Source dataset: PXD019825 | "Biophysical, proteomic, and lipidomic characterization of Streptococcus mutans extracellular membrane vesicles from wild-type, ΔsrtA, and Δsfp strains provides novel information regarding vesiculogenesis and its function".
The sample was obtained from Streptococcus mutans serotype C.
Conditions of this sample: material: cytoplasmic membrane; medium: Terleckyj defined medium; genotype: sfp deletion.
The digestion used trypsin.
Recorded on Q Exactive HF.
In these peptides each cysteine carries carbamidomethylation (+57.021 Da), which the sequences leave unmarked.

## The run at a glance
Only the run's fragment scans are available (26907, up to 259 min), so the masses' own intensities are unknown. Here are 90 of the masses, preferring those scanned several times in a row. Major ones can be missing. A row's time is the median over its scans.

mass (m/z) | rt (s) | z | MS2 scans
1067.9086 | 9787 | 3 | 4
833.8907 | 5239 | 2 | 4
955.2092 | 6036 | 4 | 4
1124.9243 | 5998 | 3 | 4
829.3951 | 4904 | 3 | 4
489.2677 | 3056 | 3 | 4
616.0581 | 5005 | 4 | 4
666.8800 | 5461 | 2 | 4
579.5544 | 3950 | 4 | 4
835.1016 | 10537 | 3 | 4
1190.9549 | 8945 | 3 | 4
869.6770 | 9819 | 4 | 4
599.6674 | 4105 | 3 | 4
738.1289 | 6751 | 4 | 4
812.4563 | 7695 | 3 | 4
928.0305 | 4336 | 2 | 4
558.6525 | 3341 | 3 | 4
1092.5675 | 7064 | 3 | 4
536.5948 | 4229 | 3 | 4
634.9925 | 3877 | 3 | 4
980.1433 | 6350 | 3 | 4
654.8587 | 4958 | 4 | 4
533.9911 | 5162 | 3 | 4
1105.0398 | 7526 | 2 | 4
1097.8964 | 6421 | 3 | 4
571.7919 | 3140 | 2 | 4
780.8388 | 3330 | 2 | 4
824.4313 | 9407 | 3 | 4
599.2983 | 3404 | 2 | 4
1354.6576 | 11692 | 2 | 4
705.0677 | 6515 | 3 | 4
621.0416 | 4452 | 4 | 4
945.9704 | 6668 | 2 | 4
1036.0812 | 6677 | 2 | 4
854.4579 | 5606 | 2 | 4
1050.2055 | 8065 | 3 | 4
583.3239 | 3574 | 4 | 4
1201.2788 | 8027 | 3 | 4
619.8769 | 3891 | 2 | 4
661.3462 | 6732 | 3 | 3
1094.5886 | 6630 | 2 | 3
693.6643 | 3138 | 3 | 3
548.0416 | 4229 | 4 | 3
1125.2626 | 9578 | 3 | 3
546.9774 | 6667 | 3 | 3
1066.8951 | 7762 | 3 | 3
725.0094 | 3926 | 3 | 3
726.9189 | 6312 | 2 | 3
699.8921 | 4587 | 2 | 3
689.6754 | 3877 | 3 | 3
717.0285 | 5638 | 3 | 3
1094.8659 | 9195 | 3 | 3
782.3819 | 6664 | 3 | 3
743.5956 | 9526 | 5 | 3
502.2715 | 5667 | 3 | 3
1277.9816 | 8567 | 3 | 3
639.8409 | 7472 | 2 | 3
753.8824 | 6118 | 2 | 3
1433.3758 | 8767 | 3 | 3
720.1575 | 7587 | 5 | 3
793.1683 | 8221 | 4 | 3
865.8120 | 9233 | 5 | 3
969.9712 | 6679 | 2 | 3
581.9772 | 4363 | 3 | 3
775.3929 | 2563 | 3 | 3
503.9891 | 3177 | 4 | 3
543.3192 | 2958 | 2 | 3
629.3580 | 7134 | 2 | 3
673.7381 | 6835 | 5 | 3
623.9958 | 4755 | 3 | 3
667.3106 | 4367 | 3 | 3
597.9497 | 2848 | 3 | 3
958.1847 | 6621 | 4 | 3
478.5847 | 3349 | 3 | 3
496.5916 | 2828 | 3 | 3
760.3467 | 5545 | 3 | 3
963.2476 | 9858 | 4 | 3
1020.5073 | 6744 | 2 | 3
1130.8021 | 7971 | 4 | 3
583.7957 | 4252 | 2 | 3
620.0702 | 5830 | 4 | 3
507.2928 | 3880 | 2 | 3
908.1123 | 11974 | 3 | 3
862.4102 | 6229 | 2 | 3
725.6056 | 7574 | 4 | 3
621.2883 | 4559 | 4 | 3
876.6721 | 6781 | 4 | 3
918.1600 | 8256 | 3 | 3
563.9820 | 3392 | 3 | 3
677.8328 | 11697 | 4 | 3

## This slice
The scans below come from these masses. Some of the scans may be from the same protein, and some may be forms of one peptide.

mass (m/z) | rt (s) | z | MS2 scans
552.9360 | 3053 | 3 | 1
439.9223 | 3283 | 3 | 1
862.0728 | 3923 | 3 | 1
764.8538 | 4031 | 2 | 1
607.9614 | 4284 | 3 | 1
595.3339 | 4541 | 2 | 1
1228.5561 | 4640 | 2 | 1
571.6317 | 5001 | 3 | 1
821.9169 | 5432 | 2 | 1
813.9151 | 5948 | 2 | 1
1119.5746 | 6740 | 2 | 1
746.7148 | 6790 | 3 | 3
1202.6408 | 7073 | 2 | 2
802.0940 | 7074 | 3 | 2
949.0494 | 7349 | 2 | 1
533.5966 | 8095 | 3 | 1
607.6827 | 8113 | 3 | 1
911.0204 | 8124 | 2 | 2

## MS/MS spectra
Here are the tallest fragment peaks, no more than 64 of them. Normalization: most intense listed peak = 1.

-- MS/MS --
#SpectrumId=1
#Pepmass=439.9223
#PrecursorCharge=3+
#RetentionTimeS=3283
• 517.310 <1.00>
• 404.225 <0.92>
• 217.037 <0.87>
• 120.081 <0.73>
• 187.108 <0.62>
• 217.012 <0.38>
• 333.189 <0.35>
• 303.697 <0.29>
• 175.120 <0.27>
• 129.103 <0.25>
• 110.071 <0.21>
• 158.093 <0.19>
Identified fragments: imm. F (120.081) | y1-NH3 (158.093) | y1 (175.120) | y3 (333.189) | y4 (404.225) | y5 (517.310)
Ranked matches:
1. KESIPFVLASAR	0.90
Protein: Hydrolase (SMU_508, Q8DVI0)

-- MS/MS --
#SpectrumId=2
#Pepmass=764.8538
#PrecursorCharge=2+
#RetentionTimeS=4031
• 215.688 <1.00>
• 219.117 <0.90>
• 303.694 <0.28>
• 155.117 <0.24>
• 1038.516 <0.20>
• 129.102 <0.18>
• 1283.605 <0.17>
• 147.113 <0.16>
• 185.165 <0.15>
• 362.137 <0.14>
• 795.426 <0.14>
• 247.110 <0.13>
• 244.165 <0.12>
Identified fragments: y1-H2O (129.102) | y1 (147.113) | a2 (219.117) | b2 (247.110) | b3 (362.137) | y7 (795.426) | y9 (1038.516)
Ranked matches:
1. M[+15.9949]VDEGWTYEAALK	0.90
Protein: Homoserine dehydrogenase (SMU_965, Q8DUG5)

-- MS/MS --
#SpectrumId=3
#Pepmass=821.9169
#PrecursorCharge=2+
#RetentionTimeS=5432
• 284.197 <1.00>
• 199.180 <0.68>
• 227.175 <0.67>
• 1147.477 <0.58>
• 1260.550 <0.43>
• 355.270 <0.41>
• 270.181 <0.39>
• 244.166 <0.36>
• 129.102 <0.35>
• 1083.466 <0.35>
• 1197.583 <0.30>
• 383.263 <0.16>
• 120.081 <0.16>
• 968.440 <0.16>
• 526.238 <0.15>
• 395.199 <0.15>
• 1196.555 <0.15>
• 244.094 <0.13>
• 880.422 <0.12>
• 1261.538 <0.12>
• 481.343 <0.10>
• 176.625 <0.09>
Identified fragments: imm. F (120.081) | y1-H2O (129.102) | a2 (199.180) | b2 (227.175) | LGV internal (270.181) | b3 (284.197) | a4 (355.270) | b4 (383.263) | y3 (395.199) | y4 (526.238) | y10 (1147.477) | y11-CH4SO (1196.555) | y11 (1260.550)
Ranked matches:
1. ILGVLN[+0.9840]GTSNFMM[+15.9949]TK	0.75
2. ILGVLNGTSN[+0.9840]FMM[+15.9949]TK	0.10
3. another sequence or form	0.15
Protein: Homoserine dehydrogenase (SMU_965, Q8DUG5), if the peptide is right

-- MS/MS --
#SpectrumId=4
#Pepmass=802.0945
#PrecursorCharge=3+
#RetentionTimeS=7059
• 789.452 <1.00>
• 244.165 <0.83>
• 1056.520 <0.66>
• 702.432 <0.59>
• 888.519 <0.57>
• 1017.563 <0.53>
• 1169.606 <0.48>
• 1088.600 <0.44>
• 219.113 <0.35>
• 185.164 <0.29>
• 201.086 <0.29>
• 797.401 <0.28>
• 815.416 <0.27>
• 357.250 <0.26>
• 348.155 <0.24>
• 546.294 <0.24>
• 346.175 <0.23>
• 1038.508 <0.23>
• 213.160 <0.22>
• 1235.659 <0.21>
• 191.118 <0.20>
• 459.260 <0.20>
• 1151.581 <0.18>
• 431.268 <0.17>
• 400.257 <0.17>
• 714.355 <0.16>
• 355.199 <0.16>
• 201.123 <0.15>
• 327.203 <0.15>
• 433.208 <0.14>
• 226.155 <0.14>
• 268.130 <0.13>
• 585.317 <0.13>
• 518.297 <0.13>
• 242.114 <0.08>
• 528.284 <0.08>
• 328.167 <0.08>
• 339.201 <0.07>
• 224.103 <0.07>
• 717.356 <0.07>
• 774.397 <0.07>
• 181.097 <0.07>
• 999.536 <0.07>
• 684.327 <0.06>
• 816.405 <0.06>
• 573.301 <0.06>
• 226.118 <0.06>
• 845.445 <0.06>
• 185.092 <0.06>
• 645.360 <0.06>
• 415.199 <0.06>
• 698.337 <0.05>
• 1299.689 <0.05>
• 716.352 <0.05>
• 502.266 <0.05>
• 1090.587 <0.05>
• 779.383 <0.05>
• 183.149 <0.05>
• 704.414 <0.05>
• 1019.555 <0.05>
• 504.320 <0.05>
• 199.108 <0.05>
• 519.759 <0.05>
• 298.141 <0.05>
Identified fragments: TP-H2O internal (181.097) | PS internal (185.092) | a2 (185.164) | FA-CO internal (191.118) | TP internal (199.108) | AE internal (201.086) | b2 (213.160) | FA internal (219.113) | PSG-H2O internal (224.103) | y2-H2O (226.155) | PSG internal (242.114) | y2 (244.165) | PTF-H2O internal (328.167) | b4-H2O (339.201) | PTF internal (346.175) | FAE internal (348.155) | PSGI internal (355.199) | y3 (357.250) | SPTF internal (433.208) | PTFL internal (459.260) | PSGIF internal (502.266) | y4 (504.320) | PSGIFA internal (573.301) | y7 (789.452) | b8-H2O (797.401) | b8 (815.416) | y8 (888.519) | y9 (1017.563) | b11-H2O (1038.508) | b11 (1056.520) | y10 (1088.600) | b12 (1169.606) | y11 (1235.659)
Ranked matches:
1. LVGSVEETPSGIFAEVSPTFLPK	0.99
Protein: Homoserine dehydrogenase (SMU_965, Q8DUG5)

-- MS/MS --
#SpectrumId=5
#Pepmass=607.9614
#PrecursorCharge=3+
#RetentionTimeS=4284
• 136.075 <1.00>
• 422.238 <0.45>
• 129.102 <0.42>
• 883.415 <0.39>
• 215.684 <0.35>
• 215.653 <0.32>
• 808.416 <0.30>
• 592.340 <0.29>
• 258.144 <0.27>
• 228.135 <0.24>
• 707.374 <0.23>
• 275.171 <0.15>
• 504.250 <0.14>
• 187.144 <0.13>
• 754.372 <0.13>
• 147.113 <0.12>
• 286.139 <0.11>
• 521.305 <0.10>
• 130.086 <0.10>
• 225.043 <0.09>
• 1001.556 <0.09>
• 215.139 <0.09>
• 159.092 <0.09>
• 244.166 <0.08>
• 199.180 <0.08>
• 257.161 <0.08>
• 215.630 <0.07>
Identified fragments: y1-H2O (129.102) | y1-NH3 (130.086) | imm. Y (136.075) | y1 (147.113) | y2-H2O (257.161) | y2-NH3 (258.144) | y2 (275.171) | DAV internal (286.139) | y3 (422.238) | y4 (521.305) | y5 (592.340) | y6 (707.374) | b6 (754.372) | y7 (808.416) | b7 (883.415)
Ranked matches:
1. YGYKELEMTDAVFQK	0.99
Protein: Ornithine carbamoyltransferase (argF, Q8DVC9)

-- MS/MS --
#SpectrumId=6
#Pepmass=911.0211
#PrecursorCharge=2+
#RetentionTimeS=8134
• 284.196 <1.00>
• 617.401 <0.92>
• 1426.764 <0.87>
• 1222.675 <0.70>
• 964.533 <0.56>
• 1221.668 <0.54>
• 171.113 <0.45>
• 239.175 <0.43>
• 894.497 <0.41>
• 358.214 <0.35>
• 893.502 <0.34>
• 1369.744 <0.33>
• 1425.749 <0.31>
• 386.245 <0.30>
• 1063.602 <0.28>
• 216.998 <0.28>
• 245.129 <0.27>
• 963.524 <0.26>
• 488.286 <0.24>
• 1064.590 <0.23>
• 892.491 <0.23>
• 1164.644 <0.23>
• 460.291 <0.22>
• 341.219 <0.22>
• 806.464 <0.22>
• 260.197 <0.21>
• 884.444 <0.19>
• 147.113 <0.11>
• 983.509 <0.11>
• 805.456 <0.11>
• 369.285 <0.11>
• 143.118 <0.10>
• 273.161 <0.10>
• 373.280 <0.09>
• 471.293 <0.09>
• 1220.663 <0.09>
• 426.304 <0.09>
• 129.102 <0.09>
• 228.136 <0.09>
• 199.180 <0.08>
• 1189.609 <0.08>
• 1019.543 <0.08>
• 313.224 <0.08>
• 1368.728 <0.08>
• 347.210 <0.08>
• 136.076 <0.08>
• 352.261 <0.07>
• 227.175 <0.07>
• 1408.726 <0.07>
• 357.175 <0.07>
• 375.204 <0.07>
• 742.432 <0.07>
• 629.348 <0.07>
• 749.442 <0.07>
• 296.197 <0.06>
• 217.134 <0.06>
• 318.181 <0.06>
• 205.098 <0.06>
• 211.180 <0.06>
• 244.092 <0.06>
Identified fragments: y1-H2O (129.102) | a2 (143.118) | y1 (147.113) | b2 (171.113) | y2 (260.197) | b3 (284.196) | LGF internal (318.181) | GLLG internal (341.219) | PFL internal (358.214) | y3 (373.280) | LGFG internal (375.204) | PFLL internal (471.293) | y5 (617.401) | y7 (805.456) | y8 (892.491) | y9 (963.524) | y12 (1220.663)
Ranked matches:
1. IGLLGFGTVASGMPFLLK	0.98
Protein: Homoserine dehydrogenase (SMU_965, Q8DUG5)

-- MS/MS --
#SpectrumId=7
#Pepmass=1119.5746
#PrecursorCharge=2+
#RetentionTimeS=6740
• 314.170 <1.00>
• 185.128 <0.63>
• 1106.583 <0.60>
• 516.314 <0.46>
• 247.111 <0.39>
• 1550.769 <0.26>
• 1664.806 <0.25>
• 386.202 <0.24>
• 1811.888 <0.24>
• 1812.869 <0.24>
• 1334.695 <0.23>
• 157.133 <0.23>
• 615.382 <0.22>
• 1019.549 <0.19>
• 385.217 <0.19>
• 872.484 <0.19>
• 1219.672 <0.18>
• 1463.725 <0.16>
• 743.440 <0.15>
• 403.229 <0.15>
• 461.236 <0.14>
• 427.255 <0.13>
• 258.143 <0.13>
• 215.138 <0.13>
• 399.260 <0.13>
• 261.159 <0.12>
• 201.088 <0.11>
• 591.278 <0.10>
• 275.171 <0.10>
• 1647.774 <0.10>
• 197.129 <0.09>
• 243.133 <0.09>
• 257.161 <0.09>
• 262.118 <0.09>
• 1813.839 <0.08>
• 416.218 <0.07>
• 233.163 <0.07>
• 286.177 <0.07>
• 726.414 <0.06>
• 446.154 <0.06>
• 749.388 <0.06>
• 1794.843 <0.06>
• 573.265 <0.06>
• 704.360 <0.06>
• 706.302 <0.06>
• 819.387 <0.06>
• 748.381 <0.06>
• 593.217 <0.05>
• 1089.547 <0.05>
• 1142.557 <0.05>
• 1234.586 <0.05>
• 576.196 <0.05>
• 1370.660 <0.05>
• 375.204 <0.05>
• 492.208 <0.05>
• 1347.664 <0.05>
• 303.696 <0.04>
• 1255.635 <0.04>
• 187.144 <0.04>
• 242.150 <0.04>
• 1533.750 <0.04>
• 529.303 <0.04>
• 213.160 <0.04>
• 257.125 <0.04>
Identified fragments: a2 (157.133) | b2 (185.128) | AE internal (201.088) | VL internal (213.160) | EI-CO internal (215.138) | IF-CO internal (233.163) | LQ internal (242.150) | EI internal (243.133) | QQ internal (257.125) | y2-H2O (257.161) | y2-NH3 (258.143) | IF internal (261.159) | FN internal (262.118) | y2 (275.171) | a3 (286.177) | b3 (314.170) | IFN internal (375.204) | y3-H2O (385.217) | y3-NH3 (386.202) | a4 (399.260) | y3 (403.229) | b4 (427.255) | NSED internal (446.154) | AEIF internal (461.236) | SFEQ internal (492.208) | y4 (516.314) | y5 (615.382) | y6-NH3 (726.414) | y6 (743.440) | y7 (872.484) | y8 (1019.549) | y9-NH3 (1089.547) | y9 (1106.583) | y10 (1219.672) | y11 (1334.695) | y12 (1463.725) | y13-NH3 (1533.750) | y13 (1550.769) | y14-NH3 (1647.774) | y14 (1664.806) | y15-NH3 (1794.843) | y15 (1811.888)
Ranked matches:
1. LAEIFNSEDISFEQVLQQK	0.90
Protein: Homoserine dehydrogenase (SMU_965, Q8DUG5)

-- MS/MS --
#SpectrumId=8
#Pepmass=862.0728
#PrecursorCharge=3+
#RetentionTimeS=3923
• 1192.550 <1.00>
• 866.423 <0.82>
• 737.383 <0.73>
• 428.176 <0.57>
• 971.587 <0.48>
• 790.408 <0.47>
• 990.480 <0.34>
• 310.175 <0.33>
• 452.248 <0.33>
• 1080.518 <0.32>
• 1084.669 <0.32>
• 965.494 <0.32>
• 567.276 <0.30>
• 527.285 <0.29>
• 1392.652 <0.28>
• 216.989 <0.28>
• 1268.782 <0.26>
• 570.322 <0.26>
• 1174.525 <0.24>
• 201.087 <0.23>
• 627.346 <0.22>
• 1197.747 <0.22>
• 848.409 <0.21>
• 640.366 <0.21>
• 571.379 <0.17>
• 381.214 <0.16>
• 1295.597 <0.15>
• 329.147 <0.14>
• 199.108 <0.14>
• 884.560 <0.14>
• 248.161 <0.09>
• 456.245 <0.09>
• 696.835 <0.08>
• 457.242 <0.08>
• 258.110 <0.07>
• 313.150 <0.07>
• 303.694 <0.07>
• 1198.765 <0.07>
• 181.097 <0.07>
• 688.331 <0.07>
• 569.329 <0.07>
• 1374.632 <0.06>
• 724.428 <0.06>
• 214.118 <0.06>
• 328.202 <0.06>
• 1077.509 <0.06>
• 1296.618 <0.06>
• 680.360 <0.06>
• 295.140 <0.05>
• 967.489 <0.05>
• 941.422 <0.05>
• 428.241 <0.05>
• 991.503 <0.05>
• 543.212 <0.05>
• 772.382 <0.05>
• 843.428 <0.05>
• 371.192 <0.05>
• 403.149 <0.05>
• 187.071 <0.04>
Identified fragments: PT-H2O internal (181.097) | EG internal (187.071) | PT internal (199.108) | AE internal (201.087) | QE internal (258.110) | PTN-H2O internal (295.140) | y2 (310.175) | PTN internal (313.150) | b3 (328.202) | AQE internal (329.147) | QEL internal (371.192) | y3 (381.214) | DPTN internal (428.176) | y4 (452.248) | b4 (457.242) | y5 (567.276) | b5 (570.322) | b6 (627.346) | y6 (680.360) | y13-NH3^2 (688.331) | y13^2 (696.835) | y7 (737.383) | b7 (790.408) | b8-H2O (843.428) | y8-H2O (848.409) | y8 (866.423) | y9 (965.494) | b9 (990.480) | b10 (1077.509) | y10 (1080.518) | b11-H2O (1174.525) | b11 (1192.550) | y12 (1295.597) | y13-H2O (1374.632) | y13 (1392.652)
Ranked matches:
1. KAQELGYAESDPTNDVEGIDAAYK	0.99
Protein: Homoserine dehydrogenase (SMU_965, Q8DUG5)

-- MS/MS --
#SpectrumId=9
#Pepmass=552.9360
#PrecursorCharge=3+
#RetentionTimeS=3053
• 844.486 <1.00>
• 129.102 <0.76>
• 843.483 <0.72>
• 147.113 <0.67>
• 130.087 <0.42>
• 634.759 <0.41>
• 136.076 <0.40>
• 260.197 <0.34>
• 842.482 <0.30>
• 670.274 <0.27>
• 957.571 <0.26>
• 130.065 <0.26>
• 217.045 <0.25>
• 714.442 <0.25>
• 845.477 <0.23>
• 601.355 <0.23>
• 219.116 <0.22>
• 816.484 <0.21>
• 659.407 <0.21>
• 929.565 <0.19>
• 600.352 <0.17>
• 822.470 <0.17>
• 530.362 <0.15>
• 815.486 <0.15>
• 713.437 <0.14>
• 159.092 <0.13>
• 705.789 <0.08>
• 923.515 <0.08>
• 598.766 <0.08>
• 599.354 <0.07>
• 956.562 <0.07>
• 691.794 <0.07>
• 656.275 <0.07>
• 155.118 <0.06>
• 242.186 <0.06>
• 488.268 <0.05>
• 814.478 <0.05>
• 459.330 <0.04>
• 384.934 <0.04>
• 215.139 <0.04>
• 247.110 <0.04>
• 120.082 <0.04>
Against scan 2, this peptide measures about 128.09 Da heavier. The peaks in common include scan 2's b2 and y1. Shifted by that mass: scan 2's y7 to 923.515 (y8 here).
Identified fragments: y1-H2O (129.102) | y1-NH3 (130.087) | imm. Y (136.076) | y1 (147.113) | imm. W (159.092) | a2 (219.116) | b2 (247.110) | y4 (459.330) | y5 (530.362) | y6 (659.407) | y7 (822.470) | y8 (923.515)
Ranked matches:
1. M[+15.9949]VDEGWTYEAALKK	0.98
Protein: Homoserine dehydrogenase (SMU_965, Q8DUG5)

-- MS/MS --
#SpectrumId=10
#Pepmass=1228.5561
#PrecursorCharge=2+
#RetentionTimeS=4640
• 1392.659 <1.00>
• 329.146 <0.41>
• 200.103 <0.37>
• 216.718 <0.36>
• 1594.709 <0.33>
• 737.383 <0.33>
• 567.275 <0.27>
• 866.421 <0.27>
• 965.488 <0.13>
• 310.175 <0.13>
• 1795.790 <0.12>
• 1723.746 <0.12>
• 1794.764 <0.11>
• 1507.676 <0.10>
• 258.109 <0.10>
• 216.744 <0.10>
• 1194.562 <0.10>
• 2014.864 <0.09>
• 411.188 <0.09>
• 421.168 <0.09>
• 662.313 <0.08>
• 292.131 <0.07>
Against scan 8, the neutral mass is about 128.10 Da lighter. The peaks in common include that scan's y2, y5, y7, y8, y9 and y13. Shifted by that mass: that scan's b3 to 200.103 (b2 here), b4 to 329.146 (b3 here), b7 to 662.313 (b6 here).
Identified fragments: b2 (200.103) | QE internal (258.109) | y2 (310.175) | b3 (329.146) | GYAE internal (421.168) | y5 (567.275) | b6 (662.313) | y7 (737.383) | y8 (866.421) | y9 (965.488) | y11 (1194.562) | y13 (1392.659) | y14 (1507.676) | y15 (1594.709) | y16 (1723.746) | y19 (2014.864)
Ranked matches:
1. AQELGYAESDPTNDVEGIDAAYK	0.99
Protein: Homoserine dehydrogenase (SMU_965, Q8DUG5)

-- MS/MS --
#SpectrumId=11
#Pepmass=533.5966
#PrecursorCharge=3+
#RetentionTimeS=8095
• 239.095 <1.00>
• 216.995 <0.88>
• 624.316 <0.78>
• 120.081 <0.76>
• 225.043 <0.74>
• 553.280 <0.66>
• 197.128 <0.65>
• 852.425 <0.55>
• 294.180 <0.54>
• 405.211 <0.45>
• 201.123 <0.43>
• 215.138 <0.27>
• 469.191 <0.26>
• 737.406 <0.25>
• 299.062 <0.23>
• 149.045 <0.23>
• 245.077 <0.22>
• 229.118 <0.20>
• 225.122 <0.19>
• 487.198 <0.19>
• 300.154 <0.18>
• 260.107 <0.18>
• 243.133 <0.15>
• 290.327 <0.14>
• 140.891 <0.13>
Identified fragments: imm. F (120.081) | ID-CO internal (201.123) | a2 (215.138) | b2-H2O (225.122) | ID internal (229.118) | b2 (243.133) | ED internal (245.077) | MQ internal (260.107) | y2 (294.180) | DLA internal (300.154) | y3-NH3 (405.211) | b4-H2O (469.191) | b4 (487.198) | y4 (553.280) | y5 (624.316) | y6 (737.406) | y7 (852.425)
Ranked matches:
1. EIEDFIDLAMQFK	0.99
Protein: Ornithine carbamoyltransferase (argF, Q8DVC9)

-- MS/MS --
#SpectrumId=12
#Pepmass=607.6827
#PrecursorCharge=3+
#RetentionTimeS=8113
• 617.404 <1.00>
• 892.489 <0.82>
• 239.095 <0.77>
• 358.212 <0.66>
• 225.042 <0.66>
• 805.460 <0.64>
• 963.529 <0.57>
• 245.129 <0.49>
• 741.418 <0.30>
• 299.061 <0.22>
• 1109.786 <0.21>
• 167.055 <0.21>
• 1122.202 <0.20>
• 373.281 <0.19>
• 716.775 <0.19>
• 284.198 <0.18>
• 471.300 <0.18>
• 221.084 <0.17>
The same neutral mass as scan 6, in a different charge state and at about the same time. The peaks in common include that scan's b3, y3, y5, y7, y8 and y9.
Identified fragments: PF internal (245.129) | b3 (284.198) | PFL internal (358.212) | y3 (373.281) | y5 (617.404) | b8-H2O (741.418) | y7 (805.460) | y8 (892.489) | y9 (963.529)
Ranked matches:
1. IGLLGFGTVASGMPFLLK	0.90
Protein: Homoserine dehydrogenase (SMU_965, Q8DUG5)

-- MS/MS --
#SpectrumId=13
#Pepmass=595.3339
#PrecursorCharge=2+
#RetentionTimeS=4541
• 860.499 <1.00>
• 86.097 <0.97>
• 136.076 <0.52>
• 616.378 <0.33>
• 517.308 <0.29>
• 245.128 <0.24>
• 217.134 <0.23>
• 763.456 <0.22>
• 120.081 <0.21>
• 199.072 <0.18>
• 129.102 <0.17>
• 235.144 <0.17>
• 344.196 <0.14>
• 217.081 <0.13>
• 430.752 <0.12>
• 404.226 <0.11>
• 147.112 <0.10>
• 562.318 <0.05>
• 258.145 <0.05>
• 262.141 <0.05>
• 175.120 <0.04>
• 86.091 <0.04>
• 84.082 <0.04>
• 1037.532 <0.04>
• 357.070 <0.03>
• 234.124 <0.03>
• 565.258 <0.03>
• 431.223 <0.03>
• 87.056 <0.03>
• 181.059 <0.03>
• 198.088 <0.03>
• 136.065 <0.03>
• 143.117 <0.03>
Against scan 1, the neutral mass is about 128.09 Da lighter. The peaks in common include that scan's y1, y4 and y5.
Identified fragments: imm. L/I (86.097) | imm. F (120.081) | y1 (175.120) | b2-H2O (199.072) | b2 (217.081) | PF-CO internal (217.134) | PF internal (245.128) | PFV internal (344.196) | y4 (404.226) | y8^2 (430.752) | y5 (517.308) | y6 (616.378) | y7 (763.456) | y8 (860.499)
Ranked matches:
1. ESIPFVLASAR	0.99
Protein: Hydrolase (SMU_508, Q8DVI0)

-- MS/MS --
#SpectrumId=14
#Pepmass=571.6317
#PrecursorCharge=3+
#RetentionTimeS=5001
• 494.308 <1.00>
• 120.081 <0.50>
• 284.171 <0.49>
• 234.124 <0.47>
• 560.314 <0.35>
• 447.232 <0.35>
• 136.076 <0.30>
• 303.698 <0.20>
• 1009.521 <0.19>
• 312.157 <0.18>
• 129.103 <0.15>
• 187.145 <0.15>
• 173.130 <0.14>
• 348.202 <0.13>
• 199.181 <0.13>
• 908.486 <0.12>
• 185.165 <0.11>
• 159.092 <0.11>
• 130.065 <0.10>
Identified fragments: imm. F (120.081) | y1-H2O (129.103) | a2 (234.124) | y2 (284.171) | PIH internal (348.202) | y4 (494.308) | y8 (908.486) | y9 (1009.521)
Ranked matches:
1. NFDTLLTDDAIPIHK	0.90
Protein: Hydrolase (SMU_508, Q8DVI0)

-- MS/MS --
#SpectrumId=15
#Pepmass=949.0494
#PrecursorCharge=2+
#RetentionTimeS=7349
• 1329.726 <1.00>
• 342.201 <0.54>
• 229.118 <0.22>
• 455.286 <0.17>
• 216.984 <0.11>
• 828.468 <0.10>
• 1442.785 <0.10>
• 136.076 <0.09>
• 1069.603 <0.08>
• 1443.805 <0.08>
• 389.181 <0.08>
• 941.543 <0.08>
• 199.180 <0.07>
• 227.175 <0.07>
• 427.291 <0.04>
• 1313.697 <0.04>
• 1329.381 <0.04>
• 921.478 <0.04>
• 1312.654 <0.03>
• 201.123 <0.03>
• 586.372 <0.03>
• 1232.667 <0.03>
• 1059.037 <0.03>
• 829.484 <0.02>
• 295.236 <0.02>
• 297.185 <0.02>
Identified fragments: imm. Y (136.076) | LL-CO internal (199.180) | a2 (201.123) | LL internal (227.175) | b2 (229.118) | b3 (342.201) | PYQ internal (389.181) | a4 (427.291) | b4 (455.286) | y5 (586.372) | y7 (828.468) | y8 (941.543) | y9 (1069.603) | y10 (1232.667) | y11 (1329.726)
Ranked matches:
1. IDLLLPYQINQALLNR	0.99
Protein: Ornithine carbamoyltransferase (argF, Q8DVC9)

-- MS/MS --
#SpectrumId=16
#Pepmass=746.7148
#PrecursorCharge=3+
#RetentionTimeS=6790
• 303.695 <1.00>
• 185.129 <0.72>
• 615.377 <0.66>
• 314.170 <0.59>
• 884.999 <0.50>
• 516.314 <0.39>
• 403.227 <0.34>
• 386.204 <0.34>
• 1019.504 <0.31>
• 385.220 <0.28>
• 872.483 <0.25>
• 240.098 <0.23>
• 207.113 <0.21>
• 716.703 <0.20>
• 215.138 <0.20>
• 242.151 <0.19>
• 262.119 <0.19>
The same neutral mass as scan 7, at another charge. Shared peaks include that scan's b2, b3, y3, y4, y5 and y7.
Identified fragments: b2 (185.129) | LQ internal (242.151) | FN internal (262.119) | b3 (314.170) | y3-H2O (385.220) | y3-NH3 (386.204) | y3 (403.227) | y4 (516.314) | y5 (615.377) | y7 (872.483)
Ranked matches:
1. LAEIFNSEDISFEQVLQQK	0.90
Protein: Homoserine dehydrogenase (SMU_965, Q8DUG5)

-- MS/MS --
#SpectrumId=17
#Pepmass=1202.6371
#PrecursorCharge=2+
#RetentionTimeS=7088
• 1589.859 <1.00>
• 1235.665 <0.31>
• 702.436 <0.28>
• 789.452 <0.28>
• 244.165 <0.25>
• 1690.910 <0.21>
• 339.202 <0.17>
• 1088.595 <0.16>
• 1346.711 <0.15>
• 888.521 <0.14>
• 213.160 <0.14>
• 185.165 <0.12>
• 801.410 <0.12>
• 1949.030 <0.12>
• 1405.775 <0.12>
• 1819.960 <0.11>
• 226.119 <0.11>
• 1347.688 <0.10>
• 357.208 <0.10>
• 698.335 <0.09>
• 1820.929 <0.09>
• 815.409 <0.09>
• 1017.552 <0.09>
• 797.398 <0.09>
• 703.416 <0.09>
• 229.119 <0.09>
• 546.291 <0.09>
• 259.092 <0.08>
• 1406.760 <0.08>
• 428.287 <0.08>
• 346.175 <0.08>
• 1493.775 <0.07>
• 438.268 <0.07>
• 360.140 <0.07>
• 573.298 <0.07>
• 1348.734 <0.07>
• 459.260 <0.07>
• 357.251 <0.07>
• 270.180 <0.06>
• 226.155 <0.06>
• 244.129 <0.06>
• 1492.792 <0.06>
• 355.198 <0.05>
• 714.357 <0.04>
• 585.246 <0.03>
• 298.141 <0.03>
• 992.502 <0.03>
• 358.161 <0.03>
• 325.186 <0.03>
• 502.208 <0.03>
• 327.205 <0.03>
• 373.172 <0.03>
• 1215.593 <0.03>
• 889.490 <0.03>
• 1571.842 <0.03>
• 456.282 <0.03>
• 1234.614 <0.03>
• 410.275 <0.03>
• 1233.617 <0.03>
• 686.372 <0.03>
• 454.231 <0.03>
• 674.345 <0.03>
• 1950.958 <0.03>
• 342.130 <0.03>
The same neutral mass as scan 4, in a different charge state and at about the same time. Shared peaks include that scan's b8, y2, y3, y7, y8, y9, y10 and y11.
Identified fragments: a2 (185.165) | b2 (213.160) | VGS-H2O internal (226.119) | y2-H2O (226.155) | VE internal (229.119) | VGS internal (244.129) | y2 (244.165) | EE internal (259.092) | b3 (270.180) | b4-H2O (339.202) | EET-H2O internal (342.130) | PTF internal (346.175) | PSGI internal (355.198) | b4 (357.208) | y3 (357.251) | VEE internal (358.161) | EET internal (360.140) | GSVE internal (373.172) | a5 (428.287) | b5-H2O (438.268) | b5 (456.282) | PTFL internal (459.260) | PSGIFA internal (573.298) | a7 (686.372) | b7 (714.357) | y7 (789.452) | b8-H2O (797.398) | b8 (815.409) | y8 (888.521) | y9 (1017.552) | y10 (1088.595) | y11 (1235.665) | y12 (1348.734) | y13 (1405.775) | y14 (1492.792) | y15-H2O (1571.842) | y15 (1589.859) | y16 (1690.910) | y17 (1819.960)
Ranked matches:
1. LVGSVEETPSGIFAEVSPTFLPK	0.99
Protein: Homoserine dehydrogenase (SMU_965, Q8DUG5)

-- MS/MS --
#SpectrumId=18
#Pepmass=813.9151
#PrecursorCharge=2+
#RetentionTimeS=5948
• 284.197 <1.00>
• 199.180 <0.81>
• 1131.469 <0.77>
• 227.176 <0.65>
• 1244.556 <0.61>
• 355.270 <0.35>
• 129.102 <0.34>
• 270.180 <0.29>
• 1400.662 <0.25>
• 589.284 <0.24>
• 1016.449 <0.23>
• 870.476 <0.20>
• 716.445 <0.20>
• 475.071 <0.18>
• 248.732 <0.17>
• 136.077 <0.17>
Identified fragments: y1-H2O (129.102) | a2 (199.180) | b2 (227.176) | LGV internal (270.180) | b3 (284.197) | y9 (1016.449) | y10 (1131.469) | y11 (1244.556) | y13 (1400.662)
Ranked matches:
1. ILGVLN[+0.9840]GTSNFMMTK	0.90
Protein: Homoserine dehydrogenase (SMU_965, Q8DUG5)

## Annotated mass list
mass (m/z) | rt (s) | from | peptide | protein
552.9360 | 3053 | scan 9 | M[+15.9949]VDEGWTYEAALKK | Homoserine dehydrogenase (Q8DUG5)
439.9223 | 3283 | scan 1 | KESIPFVLASAR | Hydrolase (Q8DVI0)
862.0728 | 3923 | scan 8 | KAQELGYAESDPTNDVEGIDAAYK | Homoserine dehydrogenase (Q8DUG5)
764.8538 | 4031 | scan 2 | M[+15.9949]VDEGWTYEAALK | Homoserine dehydrogenase (Q8DUG5)
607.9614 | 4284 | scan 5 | YGYKELEMTDAVFQK | argF
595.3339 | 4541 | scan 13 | ESIPFVLASAR | Hydrolase (Q8DVI0)
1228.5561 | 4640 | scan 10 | AQELGYAESDPTNDVEGIDAAYK | Homoserine dehydrogenase (Q8DUG5)
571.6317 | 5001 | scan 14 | NFDTLLTDDAIPIHK | Hydrolase (Q8DVI0)
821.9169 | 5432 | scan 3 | ILGVLN[+0.9840]GTSNFMM[+15.9949]TK (uncertain) | Homoserine dehydrogenase (Q8DUG5), if the peptide is right
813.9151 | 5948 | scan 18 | ILGVLN[+0.9840]GTSNFMMTK | Homoserine dehydrogenase (Q8DUG5)
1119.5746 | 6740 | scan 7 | LAEIFNSEDISFEQVLQQK | Homoserine dehydrogenase (Q8DUG5)
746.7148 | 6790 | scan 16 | LAEIFNSEDISFEQVLQQK | Homoserine dehydrogenase (Q8DUG5)
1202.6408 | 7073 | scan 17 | LVGSVEETPSGIFAEVSPTFLPK | Homoserine dehydrogenase (Q8DUG5)
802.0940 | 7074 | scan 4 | LVGSVEETPSGIFAEVSPTFLPK | Homoserine dehydrogenase (Q8DUG5)
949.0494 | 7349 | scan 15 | IDLLLPYQINQALLNR | argF
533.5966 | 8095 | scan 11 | EIEDFIDLAMQFK | argF
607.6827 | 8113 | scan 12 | IGLLGFGTVASGMPFLLK | Homoserine dehydrogenase (Q8DUG5)
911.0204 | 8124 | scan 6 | IGLLGFGTVASGMPFLLK | Homoserine dehydrogenase (Q8DUG5)

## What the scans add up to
- Scans 1, 13 and 14: 3 peptides of Hydrolase (SMU_508, Q8DVI0). These scans cover residues 36-47 and 143-157 of its 274 residues.
- Scans 2, 4, 6, 7, 8, 9, 10, 12, 16, 17 and 18: 8 peptides of Homoserine dehydrogenase (SMU_965, Q8DUG5). These scans cover residues 5-22, 155-206, 249-271 and 366-384 of its 428 residues. Scan 3 may belong here too.
- Scans 5, 11 and 15: 3 peptides of Ornithine carbamoyltransferase (argF, Q8DVC9). These scans cover residues 17-29, 240-255 and 285-299 of its 326 residues.